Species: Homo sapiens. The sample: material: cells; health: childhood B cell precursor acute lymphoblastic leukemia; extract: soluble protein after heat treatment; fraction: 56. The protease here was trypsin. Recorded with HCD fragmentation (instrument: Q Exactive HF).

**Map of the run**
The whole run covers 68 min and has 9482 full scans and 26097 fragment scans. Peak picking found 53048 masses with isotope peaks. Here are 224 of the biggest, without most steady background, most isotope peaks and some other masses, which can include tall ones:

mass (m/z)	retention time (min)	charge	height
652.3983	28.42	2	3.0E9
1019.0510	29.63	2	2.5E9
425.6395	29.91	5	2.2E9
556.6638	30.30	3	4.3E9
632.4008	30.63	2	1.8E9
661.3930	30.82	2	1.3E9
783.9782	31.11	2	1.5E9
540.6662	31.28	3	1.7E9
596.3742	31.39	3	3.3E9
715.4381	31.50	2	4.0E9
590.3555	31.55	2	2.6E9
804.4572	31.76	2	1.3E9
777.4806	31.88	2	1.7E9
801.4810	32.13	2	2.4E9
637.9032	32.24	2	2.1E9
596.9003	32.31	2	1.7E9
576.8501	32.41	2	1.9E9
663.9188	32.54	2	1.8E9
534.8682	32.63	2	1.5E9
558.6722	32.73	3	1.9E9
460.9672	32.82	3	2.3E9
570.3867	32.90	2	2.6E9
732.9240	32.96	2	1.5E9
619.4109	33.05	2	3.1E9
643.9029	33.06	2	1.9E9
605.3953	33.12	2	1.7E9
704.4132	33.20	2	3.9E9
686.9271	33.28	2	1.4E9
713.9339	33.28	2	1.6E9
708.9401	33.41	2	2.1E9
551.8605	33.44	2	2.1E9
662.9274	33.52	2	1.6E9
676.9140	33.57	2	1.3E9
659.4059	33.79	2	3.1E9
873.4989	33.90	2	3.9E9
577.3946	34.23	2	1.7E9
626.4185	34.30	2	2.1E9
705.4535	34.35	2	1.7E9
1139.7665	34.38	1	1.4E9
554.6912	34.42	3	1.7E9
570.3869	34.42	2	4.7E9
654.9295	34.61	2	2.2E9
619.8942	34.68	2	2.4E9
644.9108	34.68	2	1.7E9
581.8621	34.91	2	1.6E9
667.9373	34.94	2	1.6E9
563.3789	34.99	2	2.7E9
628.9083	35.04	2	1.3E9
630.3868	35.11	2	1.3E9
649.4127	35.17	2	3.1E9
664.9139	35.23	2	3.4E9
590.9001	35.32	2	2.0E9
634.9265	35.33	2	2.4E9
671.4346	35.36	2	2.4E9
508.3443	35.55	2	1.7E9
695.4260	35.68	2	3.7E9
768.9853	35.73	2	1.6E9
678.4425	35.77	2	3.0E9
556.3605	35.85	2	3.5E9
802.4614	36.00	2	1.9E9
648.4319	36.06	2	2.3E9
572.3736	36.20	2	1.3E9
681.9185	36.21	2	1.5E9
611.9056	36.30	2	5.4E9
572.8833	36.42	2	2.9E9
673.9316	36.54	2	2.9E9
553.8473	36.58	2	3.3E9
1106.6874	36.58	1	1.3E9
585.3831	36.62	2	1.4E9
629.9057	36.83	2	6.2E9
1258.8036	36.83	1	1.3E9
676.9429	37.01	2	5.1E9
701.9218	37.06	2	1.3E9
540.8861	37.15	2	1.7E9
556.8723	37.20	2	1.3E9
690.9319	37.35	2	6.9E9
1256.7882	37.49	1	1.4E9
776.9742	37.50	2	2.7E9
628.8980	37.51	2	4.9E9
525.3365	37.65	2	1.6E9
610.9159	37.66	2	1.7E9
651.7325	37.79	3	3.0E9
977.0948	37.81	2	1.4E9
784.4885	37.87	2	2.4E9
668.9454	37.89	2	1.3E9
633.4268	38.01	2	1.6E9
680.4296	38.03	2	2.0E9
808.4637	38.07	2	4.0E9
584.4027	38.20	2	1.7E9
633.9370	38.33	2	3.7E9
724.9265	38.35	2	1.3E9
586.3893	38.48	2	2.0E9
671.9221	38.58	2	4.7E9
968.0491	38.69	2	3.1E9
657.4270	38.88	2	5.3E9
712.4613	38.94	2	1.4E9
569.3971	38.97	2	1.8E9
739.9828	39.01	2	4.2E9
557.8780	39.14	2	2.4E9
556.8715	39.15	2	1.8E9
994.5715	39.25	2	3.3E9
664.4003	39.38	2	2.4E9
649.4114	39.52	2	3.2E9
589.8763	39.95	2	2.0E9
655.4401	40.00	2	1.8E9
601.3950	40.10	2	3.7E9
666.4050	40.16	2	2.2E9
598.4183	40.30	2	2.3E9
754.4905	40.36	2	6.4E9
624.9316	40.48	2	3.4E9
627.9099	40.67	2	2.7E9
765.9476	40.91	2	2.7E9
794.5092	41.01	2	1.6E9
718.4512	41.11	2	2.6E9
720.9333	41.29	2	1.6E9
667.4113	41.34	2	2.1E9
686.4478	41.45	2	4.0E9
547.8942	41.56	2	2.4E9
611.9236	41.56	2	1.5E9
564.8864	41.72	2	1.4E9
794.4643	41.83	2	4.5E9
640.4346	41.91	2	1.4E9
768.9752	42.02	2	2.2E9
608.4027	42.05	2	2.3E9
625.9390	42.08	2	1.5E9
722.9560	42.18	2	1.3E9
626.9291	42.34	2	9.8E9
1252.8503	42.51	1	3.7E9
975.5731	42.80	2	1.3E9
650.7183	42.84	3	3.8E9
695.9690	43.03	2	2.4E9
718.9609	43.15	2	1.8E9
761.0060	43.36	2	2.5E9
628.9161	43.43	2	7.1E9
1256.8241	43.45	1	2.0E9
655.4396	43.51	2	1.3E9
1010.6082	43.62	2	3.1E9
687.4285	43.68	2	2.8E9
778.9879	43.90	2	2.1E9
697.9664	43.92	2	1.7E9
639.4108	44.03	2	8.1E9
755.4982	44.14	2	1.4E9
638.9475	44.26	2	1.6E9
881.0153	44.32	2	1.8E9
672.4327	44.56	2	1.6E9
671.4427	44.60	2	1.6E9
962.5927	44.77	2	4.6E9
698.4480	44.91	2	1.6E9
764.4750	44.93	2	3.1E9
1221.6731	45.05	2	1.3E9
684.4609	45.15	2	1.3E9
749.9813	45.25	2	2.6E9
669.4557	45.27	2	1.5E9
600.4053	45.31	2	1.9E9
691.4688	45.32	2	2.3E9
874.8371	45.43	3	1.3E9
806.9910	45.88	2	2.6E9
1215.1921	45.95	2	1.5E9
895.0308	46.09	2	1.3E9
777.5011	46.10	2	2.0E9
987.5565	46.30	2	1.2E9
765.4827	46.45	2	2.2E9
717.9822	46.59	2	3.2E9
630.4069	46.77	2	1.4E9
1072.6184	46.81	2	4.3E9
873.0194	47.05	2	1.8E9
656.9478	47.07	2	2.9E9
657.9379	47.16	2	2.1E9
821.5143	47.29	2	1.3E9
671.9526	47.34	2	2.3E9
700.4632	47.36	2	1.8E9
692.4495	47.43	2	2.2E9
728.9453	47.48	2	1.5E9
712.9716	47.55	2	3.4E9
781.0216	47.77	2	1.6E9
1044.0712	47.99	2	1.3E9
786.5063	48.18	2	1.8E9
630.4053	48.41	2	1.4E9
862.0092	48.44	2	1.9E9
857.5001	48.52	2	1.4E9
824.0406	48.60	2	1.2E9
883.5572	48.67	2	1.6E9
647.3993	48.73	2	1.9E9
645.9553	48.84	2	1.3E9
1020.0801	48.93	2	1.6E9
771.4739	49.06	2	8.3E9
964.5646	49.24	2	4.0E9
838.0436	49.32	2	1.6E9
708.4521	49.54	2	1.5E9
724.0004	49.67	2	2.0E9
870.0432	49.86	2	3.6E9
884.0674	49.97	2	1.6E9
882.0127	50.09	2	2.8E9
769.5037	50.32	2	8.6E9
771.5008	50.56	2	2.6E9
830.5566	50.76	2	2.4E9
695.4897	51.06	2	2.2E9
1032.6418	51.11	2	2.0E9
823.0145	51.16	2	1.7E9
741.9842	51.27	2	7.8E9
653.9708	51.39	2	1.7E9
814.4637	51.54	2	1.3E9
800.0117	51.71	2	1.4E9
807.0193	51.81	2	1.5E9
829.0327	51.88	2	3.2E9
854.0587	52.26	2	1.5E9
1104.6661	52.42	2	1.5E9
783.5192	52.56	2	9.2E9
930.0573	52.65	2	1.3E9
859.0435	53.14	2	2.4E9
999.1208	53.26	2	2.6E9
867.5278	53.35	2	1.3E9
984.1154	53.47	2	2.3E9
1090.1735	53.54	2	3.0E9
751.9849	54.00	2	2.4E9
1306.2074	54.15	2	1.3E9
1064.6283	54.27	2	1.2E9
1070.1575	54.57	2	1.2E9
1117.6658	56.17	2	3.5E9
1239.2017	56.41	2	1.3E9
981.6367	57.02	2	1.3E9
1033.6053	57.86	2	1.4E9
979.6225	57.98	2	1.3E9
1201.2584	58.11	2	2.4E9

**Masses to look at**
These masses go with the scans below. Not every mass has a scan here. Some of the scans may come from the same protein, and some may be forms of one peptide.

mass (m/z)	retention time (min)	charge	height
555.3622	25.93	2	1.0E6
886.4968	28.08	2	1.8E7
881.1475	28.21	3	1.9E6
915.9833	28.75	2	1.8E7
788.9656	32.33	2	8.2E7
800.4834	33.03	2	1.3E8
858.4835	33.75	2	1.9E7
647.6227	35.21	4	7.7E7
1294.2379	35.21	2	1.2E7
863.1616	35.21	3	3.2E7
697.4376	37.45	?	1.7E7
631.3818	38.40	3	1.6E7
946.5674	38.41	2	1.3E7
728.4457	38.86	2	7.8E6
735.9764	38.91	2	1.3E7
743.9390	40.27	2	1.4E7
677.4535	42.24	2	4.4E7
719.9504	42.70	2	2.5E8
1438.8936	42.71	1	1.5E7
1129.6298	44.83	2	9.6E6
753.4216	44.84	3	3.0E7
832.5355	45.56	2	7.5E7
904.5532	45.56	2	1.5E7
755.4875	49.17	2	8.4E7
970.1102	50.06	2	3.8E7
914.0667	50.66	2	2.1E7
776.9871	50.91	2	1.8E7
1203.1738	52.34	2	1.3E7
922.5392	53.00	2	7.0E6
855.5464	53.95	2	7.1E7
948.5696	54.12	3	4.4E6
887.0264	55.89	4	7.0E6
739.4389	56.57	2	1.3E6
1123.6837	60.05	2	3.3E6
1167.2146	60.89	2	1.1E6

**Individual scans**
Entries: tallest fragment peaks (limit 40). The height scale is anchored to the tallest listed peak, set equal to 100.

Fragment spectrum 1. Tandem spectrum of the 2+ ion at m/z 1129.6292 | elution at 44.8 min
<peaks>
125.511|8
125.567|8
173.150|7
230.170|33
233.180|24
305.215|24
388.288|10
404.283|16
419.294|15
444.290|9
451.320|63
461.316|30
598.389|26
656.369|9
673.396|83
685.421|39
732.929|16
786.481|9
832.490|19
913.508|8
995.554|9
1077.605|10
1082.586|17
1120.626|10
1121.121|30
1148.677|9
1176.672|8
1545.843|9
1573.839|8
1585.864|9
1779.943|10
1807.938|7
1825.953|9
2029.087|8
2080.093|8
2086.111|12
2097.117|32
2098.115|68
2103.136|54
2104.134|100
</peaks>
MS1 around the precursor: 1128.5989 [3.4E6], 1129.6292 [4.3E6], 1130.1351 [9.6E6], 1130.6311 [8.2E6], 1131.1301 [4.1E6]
Assigned peaks:
  451.320 y1 +K(tmtpro)
  598.389 y2 +F
  685.421 y3 +S
  832.490 y4 +F
  995.554 y5 +Y
  1082.586 y6 +S
  1585.864 y10
  461.316 b1 +(tmtpro)-R
  673.396 b3 +PD
  786.481 b4 +I
  1077.605 b6 +YQ
  1176.672 b7 +V
  1573.839 b10 +SYF
  1807.938 b12 +SF
  1779.943 y12-18
  656.369 b3-17
  1148.677 a7
  1545.843 a10
  1120.626 parent-18^2+
  1121.121 parent-17^2+
  305.215 tag ion
Top candidate: (tmtpro)-RPDIYQVSYFSFK(tmtpro), secure
Protein: AP2-associated protein kinase 1 (AAK1, Q2M2I8)

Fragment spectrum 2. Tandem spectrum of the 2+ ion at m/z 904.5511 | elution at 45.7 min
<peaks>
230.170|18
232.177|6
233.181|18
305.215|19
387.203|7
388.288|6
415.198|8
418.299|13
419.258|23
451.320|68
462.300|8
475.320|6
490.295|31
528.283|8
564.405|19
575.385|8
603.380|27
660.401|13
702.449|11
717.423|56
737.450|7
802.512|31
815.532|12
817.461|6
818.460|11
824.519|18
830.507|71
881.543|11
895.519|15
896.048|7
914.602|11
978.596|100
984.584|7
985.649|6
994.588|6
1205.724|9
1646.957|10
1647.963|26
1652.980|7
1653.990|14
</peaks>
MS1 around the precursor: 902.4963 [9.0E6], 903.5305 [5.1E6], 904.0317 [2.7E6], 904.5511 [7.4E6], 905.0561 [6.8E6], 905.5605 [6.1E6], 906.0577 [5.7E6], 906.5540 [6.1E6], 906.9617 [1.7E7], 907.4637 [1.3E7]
Assigned peaks:
  451.320 y1 +K(tmtpro)
  564.405 y2 +I
  824.519 y4 +PY
  881.543 y5 +G
  978.596 y6 +P
  1205.724 y9 +GGL
  419.258 b1 +(tmtpro)-N
  490.295 b2 +A
  603.380 b3 +L
  660.401 b4 +G
  717.423 b5 +G
  830.507 b6 +L
  984.584 b8 +PG
  462.300 a2
  575.385 a3
  802.512 a6
  415.198 internal PGPY
  528.283 internal PGPYI
  305.215 tag ion
Top candidate: (tmtpro)-NALGGLPGPYIK(tmtpro), secure
Protein: Inosine triphosphate pyrophosphatase (ITPA, Q9BY32)

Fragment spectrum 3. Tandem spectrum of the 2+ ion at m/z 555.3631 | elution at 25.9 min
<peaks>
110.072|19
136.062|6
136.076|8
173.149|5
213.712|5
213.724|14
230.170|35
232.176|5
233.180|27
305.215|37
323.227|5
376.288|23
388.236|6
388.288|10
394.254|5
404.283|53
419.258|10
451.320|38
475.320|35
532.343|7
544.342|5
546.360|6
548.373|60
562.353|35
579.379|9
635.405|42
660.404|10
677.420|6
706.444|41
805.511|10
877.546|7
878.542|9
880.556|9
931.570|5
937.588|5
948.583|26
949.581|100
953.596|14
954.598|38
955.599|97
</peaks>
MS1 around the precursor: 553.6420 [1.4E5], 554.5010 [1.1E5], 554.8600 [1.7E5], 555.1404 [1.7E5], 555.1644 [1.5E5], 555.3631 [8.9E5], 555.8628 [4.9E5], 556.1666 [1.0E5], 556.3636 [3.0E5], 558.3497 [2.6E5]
Assigned peaks: no ion series assigned
Top candidate: unknown

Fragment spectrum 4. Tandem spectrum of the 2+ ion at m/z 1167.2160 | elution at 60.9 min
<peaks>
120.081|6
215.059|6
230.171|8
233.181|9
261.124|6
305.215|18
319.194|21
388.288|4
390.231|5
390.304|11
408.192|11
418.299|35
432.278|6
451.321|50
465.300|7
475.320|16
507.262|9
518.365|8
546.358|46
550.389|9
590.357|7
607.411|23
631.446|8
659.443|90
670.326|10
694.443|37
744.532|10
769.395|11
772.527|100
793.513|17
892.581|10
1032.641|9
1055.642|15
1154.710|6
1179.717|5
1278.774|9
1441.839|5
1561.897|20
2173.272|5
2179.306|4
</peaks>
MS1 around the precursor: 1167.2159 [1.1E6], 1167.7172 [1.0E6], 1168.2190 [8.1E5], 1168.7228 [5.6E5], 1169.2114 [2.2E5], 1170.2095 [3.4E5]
Assigned peaks:
  451.321 y1 +K(tmtpro)
  550.389 y2 +V
  607.411 y3 +G
  694.443 y4 +S
  793.513 y5 +V
  892.581 y6 +V
  1055.642 y7 +Y
  1154.710 y8 +V
  1561.897 y11 +PYF
  418.299 b1 +(tmtpro)-I
  475.320 b2 +G
  546.358 b3 +A
  659.443 b4 +L
  772.527 b5 +L
  1032.641 b7 +PY
  1179.717 b8 +F
  1278.774 b9 +V
  1441.839 b10 +Y
  390.304 a1
  518.365 a3
  631.446 a4
  744.532 a5
  261.124 internal PY
  408.192 internal PYF
  507.262 internal PYFV
  670.326 internal PYFVY
  769.395 internal PYFVYV
  120.081 F immonium
  305.215 tag ion
Top candidate: (tmtpro)-IGALLPYFVYVVSGVK(tmtpro), secure
Protein: TAF6-like RNA polymerase II p300/CBP-associated factor-associated factor 65 kDa subunit 6L (TAF6L, Q9Y6J9)

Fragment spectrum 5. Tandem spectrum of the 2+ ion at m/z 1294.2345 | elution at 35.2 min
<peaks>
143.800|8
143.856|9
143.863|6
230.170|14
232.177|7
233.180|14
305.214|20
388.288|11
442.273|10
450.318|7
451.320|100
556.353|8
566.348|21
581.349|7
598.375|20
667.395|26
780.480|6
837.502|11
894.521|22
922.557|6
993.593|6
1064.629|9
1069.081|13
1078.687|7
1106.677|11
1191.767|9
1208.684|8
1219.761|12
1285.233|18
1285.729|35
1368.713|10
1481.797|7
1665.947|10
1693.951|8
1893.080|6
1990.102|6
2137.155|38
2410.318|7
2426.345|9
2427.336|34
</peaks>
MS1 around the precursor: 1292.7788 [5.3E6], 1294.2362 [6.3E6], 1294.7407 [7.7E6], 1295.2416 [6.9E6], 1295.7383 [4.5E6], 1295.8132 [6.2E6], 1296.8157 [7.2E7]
Assigned peaks:
  451.320 y1 +K(tmtpro)
  566.348 y2 +D
  667.395 y3 +T
  780.480 y4 +L
  837.502 y5 +G
  894.521 y6 +G
  1064.629 y8 +GL
  1208.684 y10 +GS
  1368.713 y11 +C(cam)
  1481.797 y12 +I
  1990.102 y17
  442.273 b1 +(tmtpro)-H
  598.375 b2 +R
  922.557 b5 +PQV
  993.593 b6 +A
  1106.677 b7 +I
  1219.761 b8 +I
  1693.951 b13
  2137.155 b18
  1069.081 b18^2+
  581.349 b2-17
  1078.687 a7
  1191.767 a8
  1665.947 a13
  1285.233 parent-18^2+
  1285.729 parent-17^2+
  305.214 tag ion
Top candidate: (tmtpro)-HRPQVAIIC(cam)GSGLGGLTDK(tmtpro), secure
Protein: Purine nucleoside phosphorylase (PNP, P00491)

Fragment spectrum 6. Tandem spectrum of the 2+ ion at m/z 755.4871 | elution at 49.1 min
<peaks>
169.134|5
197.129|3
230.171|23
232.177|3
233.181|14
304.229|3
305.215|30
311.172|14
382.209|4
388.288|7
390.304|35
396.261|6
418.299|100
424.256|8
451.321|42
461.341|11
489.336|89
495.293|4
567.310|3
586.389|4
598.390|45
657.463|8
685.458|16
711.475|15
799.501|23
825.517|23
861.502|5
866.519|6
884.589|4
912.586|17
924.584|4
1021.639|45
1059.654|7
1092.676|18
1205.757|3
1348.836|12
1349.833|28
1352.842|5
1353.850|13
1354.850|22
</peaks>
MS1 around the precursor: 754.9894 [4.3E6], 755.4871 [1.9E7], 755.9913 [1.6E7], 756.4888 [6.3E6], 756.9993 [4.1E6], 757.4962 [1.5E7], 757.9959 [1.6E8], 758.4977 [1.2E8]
Assigned peaks:
  451.321 y1 +K(tmtpro)
  598.390 y2 +F
  711.475 y3 +I
  825.517 y4 +N
  924.584 y5 +V
  1021.639 y6 +P
  1092.676 y7 +A
  418.299 b1 +(tmtpro)-L
  489.336 b2 +A
  586.389 b3 +P
  685.458 b4 +V
  799.501 b5 +N
  912.586 b6 +I
  1059.654 b7 +F
  390.304 a1
  461.341 a2
  657.463 a4
  884.589 a6
  169.134 internal PV-28
  197.129 internal PV
  311.172 internal PVN
  382.209 internal APVN
  424.256 internal PVNI
  305.215 tag ion
Top candidate: (tmtpro)-LAPVNIFK(tmtpro), secure
Protein: T-complex protein 1 subunit beta (CCT2, P78371)

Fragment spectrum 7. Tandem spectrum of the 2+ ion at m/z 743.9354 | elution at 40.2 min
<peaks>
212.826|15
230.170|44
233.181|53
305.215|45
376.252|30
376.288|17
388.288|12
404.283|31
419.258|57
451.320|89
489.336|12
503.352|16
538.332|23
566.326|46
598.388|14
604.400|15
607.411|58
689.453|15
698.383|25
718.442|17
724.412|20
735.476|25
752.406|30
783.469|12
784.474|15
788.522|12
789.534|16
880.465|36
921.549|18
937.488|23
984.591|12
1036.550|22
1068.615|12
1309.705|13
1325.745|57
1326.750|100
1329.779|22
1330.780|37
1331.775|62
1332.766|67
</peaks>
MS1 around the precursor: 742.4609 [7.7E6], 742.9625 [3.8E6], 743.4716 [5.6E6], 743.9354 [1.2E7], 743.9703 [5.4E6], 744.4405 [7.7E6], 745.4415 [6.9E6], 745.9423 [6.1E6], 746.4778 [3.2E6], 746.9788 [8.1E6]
Assigned peaks:
  451.320 y1 +K(tmtpro)
  607.411 y3 +GV
  735.476 y4 +Q
  921.549 y5 +W
  1068.615 y6 +F
  419.258 b1 +(tmtpro)-N
  566.326 b2 +F
  752.406 b3 +W
  880.465 b4 +Q
  937.488 b5 +G
  1036.550 b6 +V
  718.442 y4-17
  538.332 a2
  724.412 a3
  305.215 tag ion
Top candidate: (tmtpro)-NFWQGVK(tmtpro), secure
Protein: Gem-associated protein 5 (GEMIN5, Q8TEQ6)

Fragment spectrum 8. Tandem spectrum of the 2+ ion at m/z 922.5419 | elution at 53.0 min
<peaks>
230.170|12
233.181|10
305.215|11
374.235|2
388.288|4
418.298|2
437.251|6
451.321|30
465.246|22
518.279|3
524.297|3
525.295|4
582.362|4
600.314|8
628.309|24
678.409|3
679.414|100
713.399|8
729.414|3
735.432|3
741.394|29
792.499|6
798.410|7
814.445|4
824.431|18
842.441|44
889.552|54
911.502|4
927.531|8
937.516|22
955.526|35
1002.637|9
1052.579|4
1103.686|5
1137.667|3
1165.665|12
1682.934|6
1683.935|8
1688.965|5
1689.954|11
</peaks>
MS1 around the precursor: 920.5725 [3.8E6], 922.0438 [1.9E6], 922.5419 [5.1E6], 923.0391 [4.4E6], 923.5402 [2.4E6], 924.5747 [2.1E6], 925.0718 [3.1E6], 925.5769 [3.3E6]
Assigned peaks:
  451.321 y1 +K(tmtpro)
  582.362 y2 +M
  679.414 y3 +P
  792.499 y4 +L
  889.552 y5 +P
  1002.637 y6 +L
  1103.686 y7 +T
  465.246 b1 +(tmtpro)-C(cam)
  628.309 b2 +Y
  741.394 b3 +L
  842.441 b4 +T
  955.526 b5 +L
  1052.579 b6 +P
  1165.665 b7 +L
  824.431 b4-18
  937.516 b5-18
  437.251 a1
  600.314 a2
  713.399 a3
  814.445 a4
  927.531 a5
  1137.667 a7
  305.215 tag ion
Top candidate: (tmtpro)-C(cam)YLTLPLPMK(tmtpro), secure
Protein: Ubiquitin carboxyl-terminal hydrolase 15 (USP15, Q9Y4E8)

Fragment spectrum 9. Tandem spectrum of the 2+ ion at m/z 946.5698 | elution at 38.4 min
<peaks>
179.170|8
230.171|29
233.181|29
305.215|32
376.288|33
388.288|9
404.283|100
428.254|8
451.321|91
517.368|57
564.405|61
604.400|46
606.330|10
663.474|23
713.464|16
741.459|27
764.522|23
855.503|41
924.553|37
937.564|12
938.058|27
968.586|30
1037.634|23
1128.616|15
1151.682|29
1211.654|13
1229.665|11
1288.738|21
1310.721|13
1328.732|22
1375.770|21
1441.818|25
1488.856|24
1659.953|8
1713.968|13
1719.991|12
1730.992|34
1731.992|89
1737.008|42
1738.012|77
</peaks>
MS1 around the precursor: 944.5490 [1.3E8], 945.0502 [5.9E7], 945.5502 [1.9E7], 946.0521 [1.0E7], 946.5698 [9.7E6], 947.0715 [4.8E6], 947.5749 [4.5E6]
Assigned peaks:
  451.321 y1 +K(tmtpro)
  564.405 y2 +L
  663.474 y3 +V
  764.522 y4 +T
  924.553 y5 +C(cam)
  1037.634 y6 +L
  1151.682 y7 +N
  1288.738 y8 +H
  1375.770 y9 +S
  1488.856 y10 +L
  404.283 b1 +(tmtpro)-V
  517.368 b2 +L
  604.400 b3 +S
  741.459 b4 +H
  855.503 b5 +N
  428.254 b5^2+
  968.586 b6 +L
  1128.616 b7 +C(cam)
  1229.665 b8 +T
  1328.732 b9 +V
  1441.818 b10 +L
  1211.654 b8-18
  606.330 b8-18^2+
  1310.721 b9-18
  376.288 a1
  713.464 a4
  937.564 parent-18^2+
  938.058 parent-17^2+
  305.215 tag ion
Top candidate: (tmtpro)-VLSHNLC(cam)TVLK(tmtpro), secure
Protein: Switch-associated protein 70 (SWAP70, Q9UH65)

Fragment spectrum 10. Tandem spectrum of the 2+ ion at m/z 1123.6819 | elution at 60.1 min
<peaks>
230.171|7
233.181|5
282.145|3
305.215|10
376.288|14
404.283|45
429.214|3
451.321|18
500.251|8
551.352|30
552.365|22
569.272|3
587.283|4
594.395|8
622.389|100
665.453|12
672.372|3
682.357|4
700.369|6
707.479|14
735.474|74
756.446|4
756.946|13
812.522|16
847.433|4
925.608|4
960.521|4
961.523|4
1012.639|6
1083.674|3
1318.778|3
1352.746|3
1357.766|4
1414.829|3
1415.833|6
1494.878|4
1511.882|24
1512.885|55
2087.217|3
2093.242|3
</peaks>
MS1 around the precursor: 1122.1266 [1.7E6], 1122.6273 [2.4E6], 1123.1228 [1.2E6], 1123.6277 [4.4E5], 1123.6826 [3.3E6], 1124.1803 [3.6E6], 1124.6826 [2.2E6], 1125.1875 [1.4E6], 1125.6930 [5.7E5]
Assigned peaks:
  451.321 y1 +K(tmtpro)
  552.365 y2 +T
  665.453 y3 +L
  812.522 y4 +F
  925.608 y5 +I
  1012.639 y6 +S
  1083.674 y7 +A
  1414.829 y10 +PSF
  1511.882 y11 +P
  756.446 y11^2+
  404.283 b1 +(tmtpro)-V
  551.352 b2 +F
  622.389 b3 +A
  735.474 b4 +I
  376.288 a1
  594.395 a3
  707.479 a4
  282.145 internal PPS
  429.214 internal PPSF
  500.251 internal PPSFA
  587.283 internal PPSFAS
  305.215 tag ion
Top candidate: (tmtpro)-VFAIPPSFASIFLTK(tmtpro), secure
Protein: Immunoglobulin heavy constant mu (IGHM, P01871) (or a close relative)

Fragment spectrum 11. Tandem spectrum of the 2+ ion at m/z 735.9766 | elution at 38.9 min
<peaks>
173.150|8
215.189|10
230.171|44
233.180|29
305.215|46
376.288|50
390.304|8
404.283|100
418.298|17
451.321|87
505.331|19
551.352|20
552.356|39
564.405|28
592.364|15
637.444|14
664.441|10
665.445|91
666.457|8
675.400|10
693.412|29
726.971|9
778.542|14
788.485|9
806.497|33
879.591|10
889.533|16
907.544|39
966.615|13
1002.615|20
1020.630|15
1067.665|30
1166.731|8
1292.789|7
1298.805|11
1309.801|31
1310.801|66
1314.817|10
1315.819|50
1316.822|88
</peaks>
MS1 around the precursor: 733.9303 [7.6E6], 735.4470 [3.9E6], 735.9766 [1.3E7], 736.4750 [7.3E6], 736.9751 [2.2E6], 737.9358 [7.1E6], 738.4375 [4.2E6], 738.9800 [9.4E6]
Assigned peaks:
  451.321 y1 +K(tmtpro)
  564.405 y2 +I
  778.542 y4 +LT
  879.591 y5 +T
  966.615 y6 +S
  1067.665 y7 +T
  404.283 b1 +(tmtpro)-V
  505.331 b2 +T
  592.364 b3 +S
  693.412 b4 +T
  806.497 b5 +L
  907.544 b6 +T
  1020.630 b7 +I
  675.400 b4-18
  788.485 b5-18
  889.533 b6-18
  1002.615 b7-18
  376.288 a1
  726.971 parent-18^2+
  305.215 tag ion
Top candidate: (tmtpro)-VTSTLTIK(tmtpro), secure
Protein: Immunoglobulin heavy constant mu (IGHM, P01871) (or a close relative)

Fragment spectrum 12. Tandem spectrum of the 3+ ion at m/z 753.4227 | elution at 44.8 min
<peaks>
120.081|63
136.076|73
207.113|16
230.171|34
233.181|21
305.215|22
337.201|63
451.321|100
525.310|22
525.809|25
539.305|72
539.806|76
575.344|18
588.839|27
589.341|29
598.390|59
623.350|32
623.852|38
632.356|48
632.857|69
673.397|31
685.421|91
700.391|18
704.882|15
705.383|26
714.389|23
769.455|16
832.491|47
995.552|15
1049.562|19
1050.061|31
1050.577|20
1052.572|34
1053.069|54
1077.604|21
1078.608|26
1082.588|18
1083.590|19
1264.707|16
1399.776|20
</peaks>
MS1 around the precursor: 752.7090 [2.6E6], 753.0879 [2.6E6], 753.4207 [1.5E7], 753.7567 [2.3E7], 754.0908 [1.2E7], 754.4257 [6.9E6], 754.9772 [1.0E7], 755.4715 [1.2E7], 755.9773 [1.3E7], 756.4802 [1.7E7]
The same neutral mass as scan 1, at another charge and at about the same time. Recurring here: scan 1's b3, b6, y1, y2, y3, y4, y5 and y6.
Assigned peaks:
  451.321 y1 +K(tmtpro)
  598.390 y2 +F
  685.421 y3 +S
  832.491 y4 +F
  995.552 y5 +Y
  1082.588 y6 +S
  673.397 b3 +(tmtpro)-RPD
  337.201 b3^2+
  1077.604 b6 +IYQ
  539.305 b6^2+
  588.839 b7^2+ +V
  632.356 b8^2+ +S
  769.455 b4-17
  623.350 b8-18^2+
  704.882 b9-18^2+
  120.081 F immonium
  136.076 Y immonium
  305.215 tag ion
  539.806 b6^2+ 13C
  589.341 b7^2+ 13C
  623.852 b8-18^2+ 13C
  632.857 b8^2+ 13C
  705.383 b9-18^2+ 13C
  1078.608 b6 13C
  1083.590 y6 13C
Top candidate: (tmtpro)-RPDIYQVSYFSFK(tmtpro), secure
Protein: AP2-associated protein kinase 1 (AAK1, Q2M2I8)

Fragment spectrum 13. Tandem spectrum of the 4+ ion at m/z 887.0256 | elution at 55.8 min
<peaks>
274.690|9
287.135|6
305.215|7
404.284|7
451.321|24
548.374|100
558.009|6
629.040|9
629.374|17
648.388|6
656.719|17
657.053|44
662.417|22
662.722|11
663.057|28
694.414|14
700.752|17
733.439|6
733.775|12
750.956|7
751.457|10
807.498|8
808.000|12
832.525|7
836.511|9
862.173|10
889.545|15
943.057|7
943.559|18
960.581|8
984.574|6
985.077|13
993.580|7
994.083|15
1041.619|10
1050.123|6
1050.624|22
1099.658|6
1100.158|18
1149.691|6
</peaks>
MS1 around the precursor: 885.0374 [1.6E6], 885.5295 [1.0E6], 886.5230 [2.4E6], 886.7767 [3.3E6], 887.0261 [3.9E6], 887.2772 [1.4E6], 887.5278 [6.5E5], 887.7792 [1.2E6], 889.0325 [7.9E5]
Assigned peaks:
  451.321 y1 +K(tmtpro)
  548.374 y2 +P
  274.690 y2^2+
  662.417 y3 +N
  832.525 y5 +GL
  889.545 y6 +G
  960.581 y7 +A
  404.284 b1 +(tmtpro)-V
  694.414 b9^2+
  750.956 b10^2+ +L
  807.498 b11^2+ +L
  943.057 b14^2+ +GVD
  629.040 b14^3+
  993.580 b15^2+ +T
  662.722 b15^3+
  1050.123 b16^2+ +L
  1099.658 b17^2+ +V
  733.439 b17^3+
  943.559 y7-17
  984.574 b15-18^2+
  1041.619 b16-17^2+
  287.135 internal TNA
  305.215 tag ion
  629.374 b14^3+ 13C
  663.057 b15^3+ 13C
  733.775 b17^3+ 13C
  751.457 b10^2+ 13C
  808.000 b11^2+ 13C
  985.077 b15-18^2+ 13C
  994.083 b15^2+ 13C
  1050.624 b16^2+ 13C
  1100.158 b17^2+ 13C
Top candidate: (tmtpro)-VTFPVRVFHLLGVDTLVVTNAAGGLNPK(tmtpro) isolated at M+2, probable
Protein: Purine nucleoside phosphorylase (PNP, P00491)

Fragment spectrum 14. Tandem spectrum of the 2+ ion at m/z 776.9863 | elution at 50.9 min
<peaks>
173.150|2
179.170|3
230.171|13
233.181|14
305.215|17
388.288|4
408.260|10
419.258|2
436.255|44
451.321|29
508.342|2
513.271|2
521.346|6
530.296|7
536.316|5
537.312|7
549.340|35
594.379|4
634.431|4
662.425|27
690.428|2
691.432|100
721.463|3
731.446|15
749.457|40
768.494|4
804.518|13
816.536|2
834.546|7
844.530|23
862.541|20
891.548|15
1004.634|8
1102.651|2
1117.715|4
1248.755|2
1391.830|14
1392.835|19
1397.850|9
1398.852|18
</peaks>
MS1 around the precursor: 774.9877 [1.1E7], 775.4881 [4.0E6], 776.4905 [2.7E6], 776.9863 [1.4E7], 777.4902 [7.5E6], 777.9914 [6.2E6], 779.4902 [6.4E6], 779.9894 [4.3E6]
Assigned peaks:
  451.321 y1 +K(tmtpro)
  594.379 y2 +E(me)
  691.432 y3 +P
  804.518 y4 +L
  891.548 y5 +S
  1004.634 y6 +L
  1117.715 y7 +L
  436.255 b1 +(tmtpro)-M
  549.340 b2 +L
  662.425 b3 +L
  749.457 b4 +S
  862.541 b5 +L
  1102.651 b7 +PE(me)
  731.446 b4-18
  844.530 b5-18
  408.260 a1
  521.346 a2
  634.431 a3
  721.463 a4
  834.546 a5
  305.215 tag ion
Top candidate: (tmtpro)-MLLSLPE(me)K(tmtpro), probable
Protein: Cell cycle and apoptosis regulator protein 2 (CCAR2, Q8N163)

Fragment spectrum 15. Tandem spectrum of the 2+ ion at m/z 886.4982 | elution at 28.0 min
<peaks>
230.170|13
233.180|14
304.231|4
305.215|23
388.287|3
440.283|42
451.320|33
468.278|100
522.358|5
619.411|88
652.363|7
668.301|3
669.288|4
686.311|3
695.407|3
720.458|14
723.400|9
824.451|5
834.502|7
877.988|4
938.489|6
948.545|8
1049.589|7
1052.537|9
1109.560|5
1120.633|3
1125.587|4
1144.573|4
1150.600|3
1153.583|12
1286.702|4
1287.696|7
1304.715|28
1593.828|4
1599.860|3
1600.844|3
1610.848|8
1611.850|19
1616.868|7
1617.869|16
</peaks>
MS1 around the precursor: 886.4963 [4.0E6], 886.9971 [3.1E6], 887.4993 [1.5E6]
Assigned peaks:
  451.320 y1 +K(tmtpro)
  522.358 y2 +A
  619.411 y3 +P
  720.458 y4 +T
  834.502 y5 +N
  948.545 y6 +N
  1049.589 y7 +T
  1120.633 y8 +A
  1304.715 y10 +PS
  468.278 b1 +(tmtpro)-Y
  652.363 b3 +PS
  723.400 b4 +A
  824.451 b5 +T
  938.489 b6 +N
  1052.537 b7 +N
  1153.583 b8 +T
  1286.702 y10-18
  1287.696 y10-17
  440.283 a1
  695.407 a4
  1125.587 a8
  877.988 parent-17^2+
  305.215 tag ion
Top candidate: (tmtpro)-YPSATNNTPAK(tmtpro), secure
Protein: Gem-associated protein 5 (GEMIN5, Q8TEQ6)

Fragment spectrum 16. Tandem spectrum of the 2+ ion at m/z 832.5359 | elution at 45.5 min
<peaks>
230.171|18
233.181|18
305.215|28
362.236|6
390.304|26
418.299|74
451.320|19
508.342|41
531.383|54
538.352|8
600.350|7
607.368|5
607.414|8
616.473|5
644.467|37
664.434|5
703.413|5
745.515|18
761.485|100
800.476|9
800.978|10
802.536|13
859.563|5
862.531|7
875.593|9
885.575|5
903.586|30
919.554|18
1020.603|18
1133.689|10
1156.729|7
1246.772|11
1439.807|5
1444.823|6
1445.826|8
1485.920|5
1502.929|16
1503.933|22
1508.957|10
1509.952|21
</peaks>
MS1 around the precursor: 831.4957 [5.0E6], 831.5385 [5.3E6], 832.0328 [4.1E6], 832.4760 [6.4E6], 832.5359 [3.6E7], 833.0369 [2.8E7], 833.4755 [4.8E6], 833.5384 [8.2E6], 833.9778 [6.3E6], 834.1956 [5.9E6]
Assigned peaks:
  451.320 y1 +K(tmtpro)
  508.342 y2 +G
  607.414 y3 +V
  664.434 y4 +G
  761.485 y5 +P
  862.531 y6 +T
  919.554 y7 +G
  1020.603 y8 +T
  1133.689 y9 +L
  1246.772 y10 +L
  418.299 b1 +(tmtpro)-I
  531.383 b2 +L
  644.467 b3 +L
  745.515 b4 +T
  802.536 b5 +G
  903.586 b6 +T
  1156.729 b9 +PGV
  885.575 b6-18
  390.304 a1
  616.473 a3
  875.593 a6
  305.215 tag ion
Top candidate: (tmtpro)-ILLTGTPGVGK(tmtpro), secure
Protein: Adenylate kinase isoenzyme 6 (AK6, Q9Y3D8)

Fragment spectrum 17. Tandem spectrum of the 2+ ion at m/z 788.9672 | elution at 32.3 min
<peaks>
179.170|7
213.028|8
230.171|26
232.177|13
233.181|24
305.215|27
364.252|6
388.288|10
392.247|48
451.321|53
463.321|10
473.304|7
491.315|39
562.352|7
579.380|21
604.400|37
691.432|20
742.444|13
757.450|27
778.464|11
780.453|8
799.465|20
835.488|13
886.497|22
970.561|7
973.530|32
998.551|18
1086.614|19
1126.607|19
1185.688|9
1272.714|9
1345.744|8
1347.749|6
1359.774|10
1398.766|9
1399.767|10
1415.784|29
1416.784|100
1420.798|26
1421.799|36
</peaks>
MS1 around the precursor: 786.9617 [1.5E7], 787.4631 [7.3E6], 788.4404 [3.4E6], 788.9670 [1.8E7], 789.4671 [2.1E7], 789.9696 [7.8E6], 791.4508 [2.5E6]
Assigned peaks:
  451.321 y1 +K(tmtpro)
  579.380 y2 +Q
  742.444 y3 +Y
  799.465 y4 +G
  886.497 y5 +S
  973.530 y6 +S
  1086.614 y7 +L
  1185.688 y8 +V
  392.247 b1 +(tmtpro)-S
  491.315 b2 +V
  604.400 b3 +L
  691.432 b4 +S
  778.464 b5 +S
  835.488 b6 +G
  998.551 b7 +Y
  1126.607 b8 +Q
  562.352 y2-17
  473.304 b2-18
  364.252 a1
  463.321 a2
  970.561 a7
  780.453 parent-17^2+
  305.215 tag ion
Top candidate: (tmtpro)-SVLSSGYQK(tmtpro), secure
Protein: Torsin-1A-interacting protein 1 (TOR1AIP1, Q5JTV8)

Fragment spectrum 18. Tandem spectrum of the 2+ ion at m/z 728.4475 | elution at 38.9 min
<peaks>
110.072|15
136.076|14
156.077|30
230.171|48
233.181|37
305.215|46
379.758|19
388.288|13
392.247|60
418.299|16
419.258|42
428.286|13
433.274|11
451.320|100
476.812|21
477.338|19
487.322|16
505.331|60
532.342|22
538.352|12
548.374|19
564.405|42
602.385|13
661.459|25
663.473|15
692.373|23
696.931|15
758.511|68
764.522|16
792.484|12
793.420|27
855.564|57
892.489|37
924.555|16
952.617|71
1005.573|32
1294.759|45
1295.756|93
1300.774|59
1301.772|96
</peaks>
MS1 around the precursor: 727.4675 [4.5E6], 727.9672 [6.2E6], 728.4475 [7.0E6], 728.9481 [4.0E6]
Relative to scan 9, the neutral mass is about 436.24 Da lighter. Shared peaks include that scan's y1, y2, y3, y4 and y5. Shifted by that mass: scan 9's b5 to 419.258 (b1 here), b6 to 532.342 (b2 here), b7 to 692.373 (b3 here), b8 to 793.420 (b4 here), b9 to 892.489 (b5 here).
Assigned peaks:
  451.320 y1 +K(tmtpro)
  564.405 y2 +L
  663.473 y3 +V
  764.522 y4 +T
  924.555 y5 +C(cam)
  419.258 b1 +(tmtpro)-N
  532.342 b2 +L
  692.373 b3 +C(cam)
  793.420 b4 +T
  892.489 b5 +V
  1005.573 b6 +L
  305.215 tag ion
Top candidate: (tmtpro)-NLC(cam)TVLK(tmtpro), secure
Protein: Switch-associated protein 70 (SWAP70, Q9UH65)

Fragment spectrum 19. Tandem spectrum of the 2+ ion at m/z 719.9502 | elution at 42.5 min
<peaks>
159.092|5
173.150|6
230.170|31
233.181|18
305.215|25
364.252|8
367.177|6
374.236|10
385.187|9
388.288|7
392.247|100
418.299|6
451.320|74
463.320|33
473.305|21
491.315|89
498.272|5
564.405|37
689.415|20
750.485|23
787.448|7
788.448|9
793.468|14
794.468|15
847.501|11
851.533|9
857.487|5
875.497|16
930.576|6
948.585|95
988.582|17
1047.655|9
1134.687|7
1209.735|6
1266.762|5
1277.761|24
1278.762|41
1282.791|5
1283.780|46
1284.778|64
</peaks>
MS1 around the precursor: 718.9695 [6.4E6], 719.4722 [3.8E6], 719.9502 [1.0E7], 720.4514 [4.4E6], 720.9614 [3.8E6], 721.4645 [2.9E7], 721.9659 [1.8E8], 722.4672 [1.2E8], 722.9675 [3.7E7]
Assigned peaks:
  451.320 y1 +K(tmtpro)
  564.405 y2 +L
  750.485 y3 +W
  851.533 y4 +T
  948.585 y5 +P
  1047.655 y6 +V
  392.247 b1 +(tmtpro)-S
  491.315 b2 +V
  689.415 b4 +PT
  875.497 b5 +W
  988.582 b6 +L
  930.576 y5-18
  473.305 b2-18
  857.487 b5-18
  364.252 a1
  463.320 a2
  847.501 a5
  367.177 internal PTW-18
  385.187 internal PTW
  498.272 internal PTWL
  159.092 W immonium
  305.215 tag ion
Top candidate: (tmtpro)-SVPTWLK(tmtpro), secure
Protein: Small ribosomal subunit protein uS15 (RPS13, P62277)

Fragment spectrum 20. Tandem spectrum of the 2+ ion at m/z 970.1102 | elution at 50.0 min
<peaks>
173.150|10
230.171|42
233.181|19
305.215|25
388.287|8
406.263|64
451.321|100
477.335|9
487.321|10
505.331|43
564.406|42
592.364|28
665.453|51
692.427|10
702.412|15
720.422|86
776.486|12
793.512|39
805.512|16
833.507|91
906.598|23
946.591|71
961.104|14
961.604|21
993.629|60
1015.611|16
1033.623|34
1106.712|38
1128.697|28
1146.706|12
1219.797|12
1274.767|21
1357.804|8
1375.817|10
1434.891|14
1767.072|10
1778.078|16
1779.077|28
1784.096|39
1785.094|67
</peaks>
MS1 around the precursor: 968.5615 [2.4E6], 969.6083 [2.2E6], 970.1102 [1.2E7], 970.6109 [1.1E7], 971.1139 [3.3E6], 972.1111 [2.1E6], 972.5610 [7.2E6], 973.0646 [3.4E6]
Assigned peaks:
  451.321 y1 +K(tmtpro)
  564.406 y2 +L
  665.453 y3 +T
  793.512 y4 +Q
  906.598 y5 +L
  993.629 y6 +S
  1106.712 y7 +I
  1219.797 y8 +I
  1434.891 y10 +SQ
  406.263 b1 +(tmtpro)-T
  505.331 b2 +V
  592.364 b3 +S
  720.422 b4 +Q
  833.507 b5 +I
  946.591 b6 +I
  1033.623 b7 +S
  1146.706 b8 +L
  1274.767 b9 +Q
  1375.817 b10 +T
  776.486 y4-17
  487.321 b2-18
  702.412 b4-18
  1015.611 b7-18
  1128.697 b8-18
  1357.804 b10-18
  477.335 a2
  692.427 a4
  805.512 a5
  961.104 parent-18^2+
  961.604 parent-17^2+
  305.215 tag ion
Top candidate: (tmtpro)-TVSQIISLQTLK(tmtpro), secure
Protein: Ribosomal L1 domain-containing protein 1 (RSL1D1, O76021)

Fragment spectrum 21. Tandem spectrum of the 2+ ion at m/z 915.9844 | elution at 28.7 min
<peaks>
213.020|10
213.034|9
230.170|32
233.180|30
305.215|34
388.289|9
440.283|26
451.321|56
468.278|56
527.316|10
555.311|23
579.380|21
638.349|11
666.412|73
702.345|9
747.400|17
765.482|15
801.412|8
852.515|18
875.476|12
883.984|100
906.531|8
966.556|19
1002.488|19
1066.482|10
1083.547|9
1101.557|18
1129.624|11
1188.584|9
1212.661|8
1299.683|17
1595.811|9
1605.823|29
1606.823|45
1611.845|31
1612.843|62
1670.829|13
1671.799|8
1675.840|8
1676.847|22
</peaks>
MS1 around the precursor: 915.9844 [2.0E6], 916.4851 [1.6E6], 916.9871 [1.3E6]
Assigned peaks:
  451.321 y1 +K(tmtpro)
  579.380 y2 +Q
  666.412 y3 +S
  765.482 y4 +V
  852.515 y5 +S
  966.556 y6 +N
  1129.624 y7 +Y
  468.278 b1 +(tmtpro)-Y
  555.311 b2 +S
  702.345 b3 +M(ox)
  1066.482 b6 +YNS
  1212.661 y8-64
  1299.683 y9-64
  638.349 b3-64
  801.412 b4-64
  1002.488 b6-64
  1101.557 b7-64
  1188.584 b8-64
  440.283 a1
  527.316 a2
  883.984 parent-64^2+
  305.215 tag ion
Top candidate: (tmtpro)-YSM(ox)YNSVSQK(tmtpro), secure
Protein: Cap-specific mRNA (nucleoside-2'-O-)-methyltransferase 1 (CMTR1, Q8N1G2)

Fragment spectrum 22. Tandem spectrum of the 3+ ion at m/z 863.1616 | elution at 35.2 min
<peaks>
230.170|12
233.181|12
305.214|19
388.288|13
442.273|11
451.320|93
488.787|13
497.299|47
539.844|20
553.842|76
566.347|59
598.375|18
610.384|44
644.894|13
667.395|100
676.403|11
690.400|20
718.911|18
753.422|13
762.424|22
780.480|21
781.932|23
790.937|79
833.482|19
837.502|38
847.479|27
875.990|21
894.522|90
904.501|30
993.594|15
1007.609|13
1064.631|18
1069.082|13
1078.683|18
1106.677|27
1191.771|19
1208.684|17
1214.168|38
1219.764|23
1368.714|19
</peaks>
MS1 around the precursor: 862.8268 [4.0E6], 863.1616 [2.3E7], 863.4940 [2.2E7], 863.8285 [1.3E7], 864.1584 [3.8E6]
Same neutral mass as scan 5, in a different charge state and at about the same time. Shared peaks include that scan's y2, y3, y4, y5, y6, y8, y10 and y11.
Assigned peaks:
  451.320 y1 +K(tmtpro)
  566.347 y2 +D
  667.395 y3 +T
  780.480 y4 +L
  837.502 y5 +G
  894.522 y6 +G
  1007.609 y7 +L
  1064.631 y8 +G
  1208.684 y10 +GS
  1368.714 y11 +C(cam)
  442.273 b1 +(tmtpro)-H
  598.375 b2 +R
  993.594 b6
  497.299 b6^2+
  1106.677 b7 +I
  553.842 b7^2+
  1219.764 b8 +I
  610.384 b8^2+
  690.400 b9^2+ +C(cam)
  718.911 b10^2+ +G
  762.424 b11^2+ +S
  790.937 b12^2+ +G
  847.479 b13^2+ +L
  875.990 b14^2+ +G
  904.501 b15^2+ +G
  1069.082 b18^2+ +LTD
  488.787 b6-17^2+
  753.422 b11-18^2+
  781.932 b12-18^2+
  1078.683 a7
  1191.771 a8
  305.214 tag ion
Top candidate: (tmtpro)-HRPQVAIIC(cam)GSGLGGLTDK(tmtpro), secure
Protein: Purine nucleoside phosphorylase (PNP, P00491)

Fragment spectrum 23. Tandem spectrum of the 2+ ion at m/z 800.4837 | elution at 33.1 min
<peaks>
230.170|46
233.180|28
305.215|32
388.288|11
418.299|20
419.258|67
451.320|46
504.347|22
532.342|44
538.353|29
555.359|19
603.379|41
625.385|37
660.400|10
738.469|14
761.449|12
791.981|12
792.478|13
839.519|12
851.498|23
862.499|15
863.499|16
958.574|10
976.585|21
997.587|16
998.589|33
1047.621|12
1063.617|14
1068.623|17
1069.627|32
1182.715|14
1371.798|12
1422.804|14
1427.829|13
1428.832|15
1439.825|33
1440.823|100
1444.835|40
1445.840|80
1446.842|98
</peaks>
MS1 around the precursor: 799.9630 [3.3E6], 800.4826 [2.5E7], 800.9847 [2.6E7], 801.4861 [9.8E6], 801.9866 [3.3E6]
Assigned peaks:
  451.320 y1 +K(tmtpro)
  538.353 y2 +S
  625.385 y3 +S
  738.469 y4 +L
  839.519 y5 +T
  997.587 y7 +GT
  1068.623 y8 +A
  419.258 b1 +(tmtpro)-N
  532.342 b2 +I
  603.379 b3 +A
  660.400 b4 +G
  761.449 b5 +T
  862.499 b6 +T
  504.347 a2
  305.215 tag ion
  863.499 b6 13C
Top candidate: (tmtpro)-NIAGTTLSSK(tmtpro), secure
Protein: T-complex protein 1 subunit beta (CCT2, P78371)

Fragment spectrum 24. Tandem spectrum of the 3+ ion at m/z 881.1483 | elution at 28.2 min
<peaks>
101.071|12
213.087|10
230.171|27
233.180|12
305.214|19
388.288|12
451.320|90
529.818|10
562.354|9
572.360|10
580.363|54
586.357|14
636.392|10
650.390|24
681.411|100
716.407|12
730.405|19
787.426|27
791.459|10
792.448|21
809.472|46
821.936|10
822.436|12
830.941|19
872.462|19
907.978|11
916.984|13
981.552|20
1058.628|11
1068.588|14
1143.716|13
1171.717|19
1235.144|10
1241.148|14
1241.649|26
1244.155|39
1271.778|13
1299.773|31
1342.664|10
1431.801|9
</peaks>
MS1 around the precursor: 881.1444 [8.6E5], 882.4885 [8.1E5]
Assigned peaks:
  451.320 y1 +K(tmtpro)
  580.363 y2 +E
  681.411 y3 +T
  809.472 y4 +Q
  981.552 y6 +TA
  1068.588 y7 +S
  1342.664 y9 +C(cam)N
  1058.628 b7
  529.818 b7^2+
  1171.717 b8 +L
  586.357 b8^2+
  1299.773 b9 +Q
  650.390 b9^2+
  730.405 b10^2+ +C(cam)
  787.426 b11^2+ +N
  830.941 b12^2+ +S
  916.984 b14^2+ +TA
  562.354 y2-18
  791.459 y4-18
  792.448 y4-17
  821.936 b12-18^2+
  822.436 b12-17^2+
  872.462 b13-18^2+
  907.978 b14-18^2+
  1143.716 a8
  1271.778 a9
  101.071 Q immonium
  305.214 tag ion
Top candidate: (tmtpro)-QRPLTASLQC(cam)NSTAQTEK(tmtpro), secure
Protein: CGG triplet repeat-binding protein 1 (CGGBP1, Q9UFW8)

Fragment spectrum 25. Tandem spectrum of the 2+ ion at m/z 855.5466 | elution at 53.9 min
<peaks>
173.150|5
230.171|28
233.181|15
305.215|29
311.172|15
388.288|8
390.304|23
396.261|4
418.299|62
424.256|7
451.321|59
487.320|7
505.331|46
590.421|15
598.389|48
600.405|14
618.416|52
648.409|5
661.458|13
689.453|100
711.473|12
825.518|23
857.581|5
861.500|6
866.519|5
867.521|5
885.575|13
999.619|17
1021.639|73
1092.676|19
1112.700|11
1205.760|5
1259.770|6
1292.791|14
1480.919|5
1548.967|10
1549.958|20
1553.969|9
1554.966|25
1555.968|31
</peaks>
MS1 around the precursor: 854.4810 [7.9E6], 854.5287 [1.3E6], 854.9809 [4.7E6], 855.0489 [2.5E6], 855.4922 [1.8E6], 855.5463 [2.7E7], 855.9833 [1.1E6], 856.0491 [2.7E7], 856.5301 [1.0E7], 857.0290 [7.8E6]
Relative to scan 6, the neutral mass is about 200.12 Da heavier. The peaks in common include scan 6's b1, y1, y2, y3, y4, y6 and y7. Shifted by that mass: that scan's b2 to 689.453 (b4 here), b4 to 885.575 (b6 here), b5 to 999.619 (b7 here), b6 to 1112.700 (b8 here), b7 to 1259.770 (b9 here).
Assigned peaks:
  451.321 y1 +K(tmtpro)
  598.389 y2 +F
  711.473 y3 +I
  825.518 y4 +N
  1021.639 y6 +PV
  1092.676 y7 +A
  1205.760 y8 +L
  1292.791 y9 +S
  418.299 b1 +(tmtpro)-L
  505.331 b2 +S
  618.416 b3 +L
  689.453 b4 +A
  885.575 b6 +PV
  999.619 b7 +N
  1112.700 b8 +I
  1259.770 b9 +F
  487.320 b2-18
  600.405 b3-18
  390.304 a1
  590.421 a3
  661.458 a4
  857.581 a6
  311.172 internal PVN
  424.256 internal PVNI
  305.215 tag ion
Top candidate: (tmtpro)-LSLAPVNIFK(tmtpro), secure
Protein: T-complex protein 1 subunit beta (CCT2, P78371)

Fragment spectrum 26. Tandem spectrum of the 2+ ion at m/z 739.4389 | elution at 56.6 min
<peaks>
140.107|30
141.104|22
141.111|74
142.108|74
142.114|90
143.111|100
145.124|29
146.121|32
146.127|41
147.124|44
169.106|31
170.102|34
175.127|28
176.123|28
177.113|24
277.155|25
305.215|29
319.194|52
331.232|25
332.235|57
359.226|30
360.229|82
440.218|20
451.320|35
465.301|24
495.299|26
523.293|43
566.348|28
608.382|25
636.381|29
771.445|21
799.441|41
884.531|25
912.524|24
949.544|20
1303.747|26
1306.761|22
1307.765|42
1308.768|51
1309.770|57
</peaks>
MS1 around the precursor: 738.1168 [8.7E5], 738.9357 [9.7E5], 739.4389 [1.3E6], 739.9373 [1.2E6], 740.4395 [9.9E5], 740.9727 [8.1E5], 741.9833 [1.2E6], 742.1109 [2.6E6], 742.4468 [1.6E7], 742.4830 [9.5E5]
Assigned peaks: no ion series assigned
Top candidate: unknown

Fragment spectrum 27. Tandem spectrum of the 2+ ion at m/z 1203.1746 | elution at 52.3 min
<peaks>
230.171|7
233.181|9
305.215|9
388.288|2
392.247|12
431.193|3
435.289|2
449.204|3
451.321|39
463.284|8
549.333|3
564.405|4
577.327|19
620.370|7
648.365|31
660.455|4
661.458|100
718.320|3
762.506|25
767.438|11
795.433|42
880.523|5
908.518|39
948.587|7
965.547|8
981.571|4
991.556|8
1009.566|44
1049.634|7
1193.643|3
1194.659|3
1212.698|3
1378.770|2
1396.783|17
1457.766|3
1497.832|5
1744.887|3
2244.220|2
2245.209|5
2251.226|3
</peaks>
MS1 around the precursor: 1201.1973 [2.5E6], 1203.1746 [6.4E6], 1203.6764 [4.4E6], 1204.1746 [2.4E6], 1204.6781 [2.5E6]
Assigned peaks:
  451.321 y1 +K(tmtpro)
  564.405 y2 +L
  661.458 y3 +P
  762.506 y4 +T
  948.587 y5 +W
  1049.634 y6 +T
  1212.698 y7 +Y
  1396.783 y9 +PS
  1497.832 y10 +T
  392.247 b1 +(tmtpro)-S
  463.284 b2 +A
  577.327 b3 +N
  648.365 b4 +A
  795.433 b5 +F
  908.518 b6 +L
  1009.566 b7 +T
  1193.643 b9 +PS
  1457.766 b11 +YT
  1744.887 b13 +WT
  1378.770 y9-18
  991.556 b7-18
  435.289 a2
  549.333 a3
  620.370 a4
  767.438 a5
  880.523 a6
  981.571 a7
  1194.659 parent-17^2+
  449.204 internal TPSY
  305.215 tag ion
Top candidate: (tmtpro)-SANAFLTPSYTWTPLK(tmtpro), secure
Protein: Disks large-associated protein 5 (DLGAP5, Q15398)

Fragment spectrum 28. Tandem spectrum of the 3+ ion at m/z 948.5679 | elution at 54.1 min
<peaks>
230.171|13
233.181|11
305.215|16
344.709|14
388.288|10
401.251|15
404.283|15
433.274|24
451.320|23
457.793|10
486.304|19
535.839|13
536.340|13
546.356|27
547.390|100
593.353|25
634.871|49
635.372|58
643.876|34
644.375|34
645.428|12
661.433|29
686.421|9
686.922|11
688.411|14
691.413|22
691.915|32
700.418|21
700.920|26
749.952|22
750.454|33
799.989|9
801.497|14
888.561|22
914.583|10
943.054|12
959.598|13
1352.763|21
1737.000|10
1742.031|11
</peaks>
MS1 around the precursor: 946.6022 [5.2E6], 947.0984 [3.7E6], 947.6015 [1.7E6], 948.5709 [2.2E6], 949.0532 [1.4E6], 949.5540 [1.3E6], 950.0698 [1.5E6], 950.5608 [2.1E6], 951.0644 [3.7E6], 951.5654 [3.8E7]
Assigned peaks:
  451.320 y1 +K(tmtpro)
  404.283 b1 +(tmtpro)-V
  688.411 b3 +FH
  344.709 b3^2+
  801.497 b4 +L
  401.251 b4^2+
  914.583 b5 +L
  457.793 b5^2+
  486.304 b6^2+ +G
  535.839 b7^2+ +V
  593.353 b8^2+ +D
  643.876 b9^2+ +T
  700.418 b10^2+ +L
  749.952 b11^2+ +V
  634.871 b9-18^2+
  691.413 b10-18^2+
  305.215 tag ion
  536.340 b7^2+ 13C
  635.372 b9-18^2+ 13C
  644.375 b9^2+ 13C
  691.915 b10-18^2+ 13C
  700.920 b10^2+ 13C
  750.454 b11^2+ 13C
Top candidate: (tmtpro)-VFHLLGVDTLVVTNAAGGLNPK(tmtpro), probable
Protein: Purine nucleoside phosphorylase (PNP, P00491)

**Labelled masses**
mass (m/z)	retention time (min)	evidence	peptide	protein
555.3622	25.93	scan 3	unknown	-
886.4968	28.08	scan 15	(tmtpro)-YPSATNNTPAK(tmtpro)	GEMIN5
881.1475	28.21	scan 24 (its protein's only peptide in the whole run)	(tmtpro)-QRPLTASLQC(cam)NSTAQTEK(tmtpro)	CGGBP1 (rests on one peptide)
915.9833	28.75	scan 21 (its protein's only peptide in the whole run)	(tmtpro)-YSM(ox)YNSVSQK(tmtpro)	CMTR1 (rests on one peptide)
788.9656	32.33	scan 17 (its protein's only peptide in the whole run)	(tmtpro)-SVLSSGYQK(tmtpro)	TOR1AIP1 (rests on one peptide)
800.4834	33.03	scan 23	(tmtpro)-NIAGTTLSSK(tmtpro)	CCT2
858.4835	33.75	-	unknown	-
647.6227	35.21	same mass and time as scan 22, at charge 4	(tmtpro)-HRPQVAIIC(cam)GSGLGGLTDK(tmtpro)	PNP
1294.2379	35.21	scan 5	(tmtpro)-HRPQVAIIC(cam)GSGLGGLTDK(tmtpro)	PNP
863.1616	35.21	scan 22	(tmtpro)-HRPQVAIIC(cam)GSGLGGLTDK(tmtpro)	PNP
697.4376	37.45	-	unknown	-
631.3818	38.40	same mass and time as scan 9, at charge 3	(tmtpro)-VLSHNLC(cam)TVLK(tmtpro)	SWAP70
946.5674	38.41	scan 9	(tmtpro)-VLSHNLC(cam)TVLK(tmtpro)	SWAP70
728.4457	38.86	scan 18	(tmtpro)-NLC(cam)TVLK(tmtpro)	SWAP70
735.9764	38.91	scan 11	(tmtpro)-VTSTLTIK(tmtpro)	IGHM (or a close relative)
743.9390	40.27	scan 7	(tmtpro)-NFWQGVK(tmtpro)	GEMIN5
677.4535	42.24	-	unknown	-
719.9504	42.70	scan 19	(tmtpro)-SVPTWLK(tmtpro)	RPS13
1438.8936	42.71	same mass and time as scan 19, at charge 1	(tmtpro)-SVPTWLK(tmtpro)	RPS13
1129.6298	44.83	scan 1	(tmtpro)-RPDIYQVSYFSFK(tmtpro)	AAK1
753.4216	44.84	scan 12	(tmtpro)-RPDIYQVSYFSFK(tmtpro)	AAK1
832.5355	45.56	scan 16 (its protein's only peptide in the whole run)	(tmtpro)-ILLTGTPGVGK(tmtpro)	AK6 (rests on one peptide)
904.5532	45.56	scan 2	(tmtpro)-NALGGLPGPYIK(tmtpro)	ITPA
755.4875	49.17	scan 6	(tmtpro)-LAPVNIFK(tmtpro)	CCT2
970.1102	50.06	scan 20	(tmtpro)-TVSQIISLQTLK(tmtpro)	RSL1D1
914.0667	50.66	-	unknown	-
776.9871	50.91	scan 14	(tmtpro)-MLLSLPE(me)K(tmtpro)	CCAR2
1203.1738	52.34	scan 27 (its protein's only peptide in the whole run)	(tmtpro)-SANAFLTPSYTWTPLK(tmtpro)	DLGAP5 (rests on one peptide)
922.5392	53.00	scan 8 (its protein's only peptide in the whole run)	(tmtpro)-C(cam)YLTLPLPMK(tmtpro)	USP15 (rests on one peptide)
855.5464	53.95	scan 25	(tmtpro)-LSLAPVNIFK(tmtpro)	CCT2
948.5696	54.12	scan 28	(tmtpro)-VFHLLGVDTLVVTNAAGGLNPK(tmtpro)	PNP
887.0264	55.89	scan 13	(tmtpro)-VTFPVRVFHLLGVDTLVVTNAAGGLNPK(tmtpro) isolated at M+2	PNP
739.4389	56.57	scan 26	unknown	-
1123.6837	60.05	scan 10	(tmtpro)-VFAIPPSFASIFLTK(tmtpro)	IGHM (or a close relative)
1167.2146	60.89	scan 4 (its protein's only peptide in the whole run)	(tmtpro)-IGALLPYFVYVVSGVK(tmtpro)	TAF6L (rests on one peptide)

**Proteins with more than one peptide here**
- Scans 5, 13, 22 and 28: 3 peptides of Purine nucleoside phosphorylase (PNP, P00491). These scans cover residues 23-41 and 96-123 of its 289 residues.
- Scans 6, 23 and 25: 3 peptides of T-complex protein 1 subunit beta (CCT2, P78371). These scans cover residues 4-13 and 161-170 of its 535 residues.
- Scans 7 and 15: 2 peptides of Gem-associated protein 5 (GEMIN5, Q8TEQ6). These scans cover residues 420-426 and 1188-1198 of its 1508 residues.
- Scans 9 and 18: 2 peptides of Switch-associated protein 70 (SWAP70, Q9UH65). These scans cover residues 34-44 of its 585 residues.
- Scans 10 and 11: 2 peptides of Immunoglobulin heavy constant mu (IGHM, P01871). These scans cover residues 178-185 and 224-238 of its 474 residues. Each could also come from a close relative.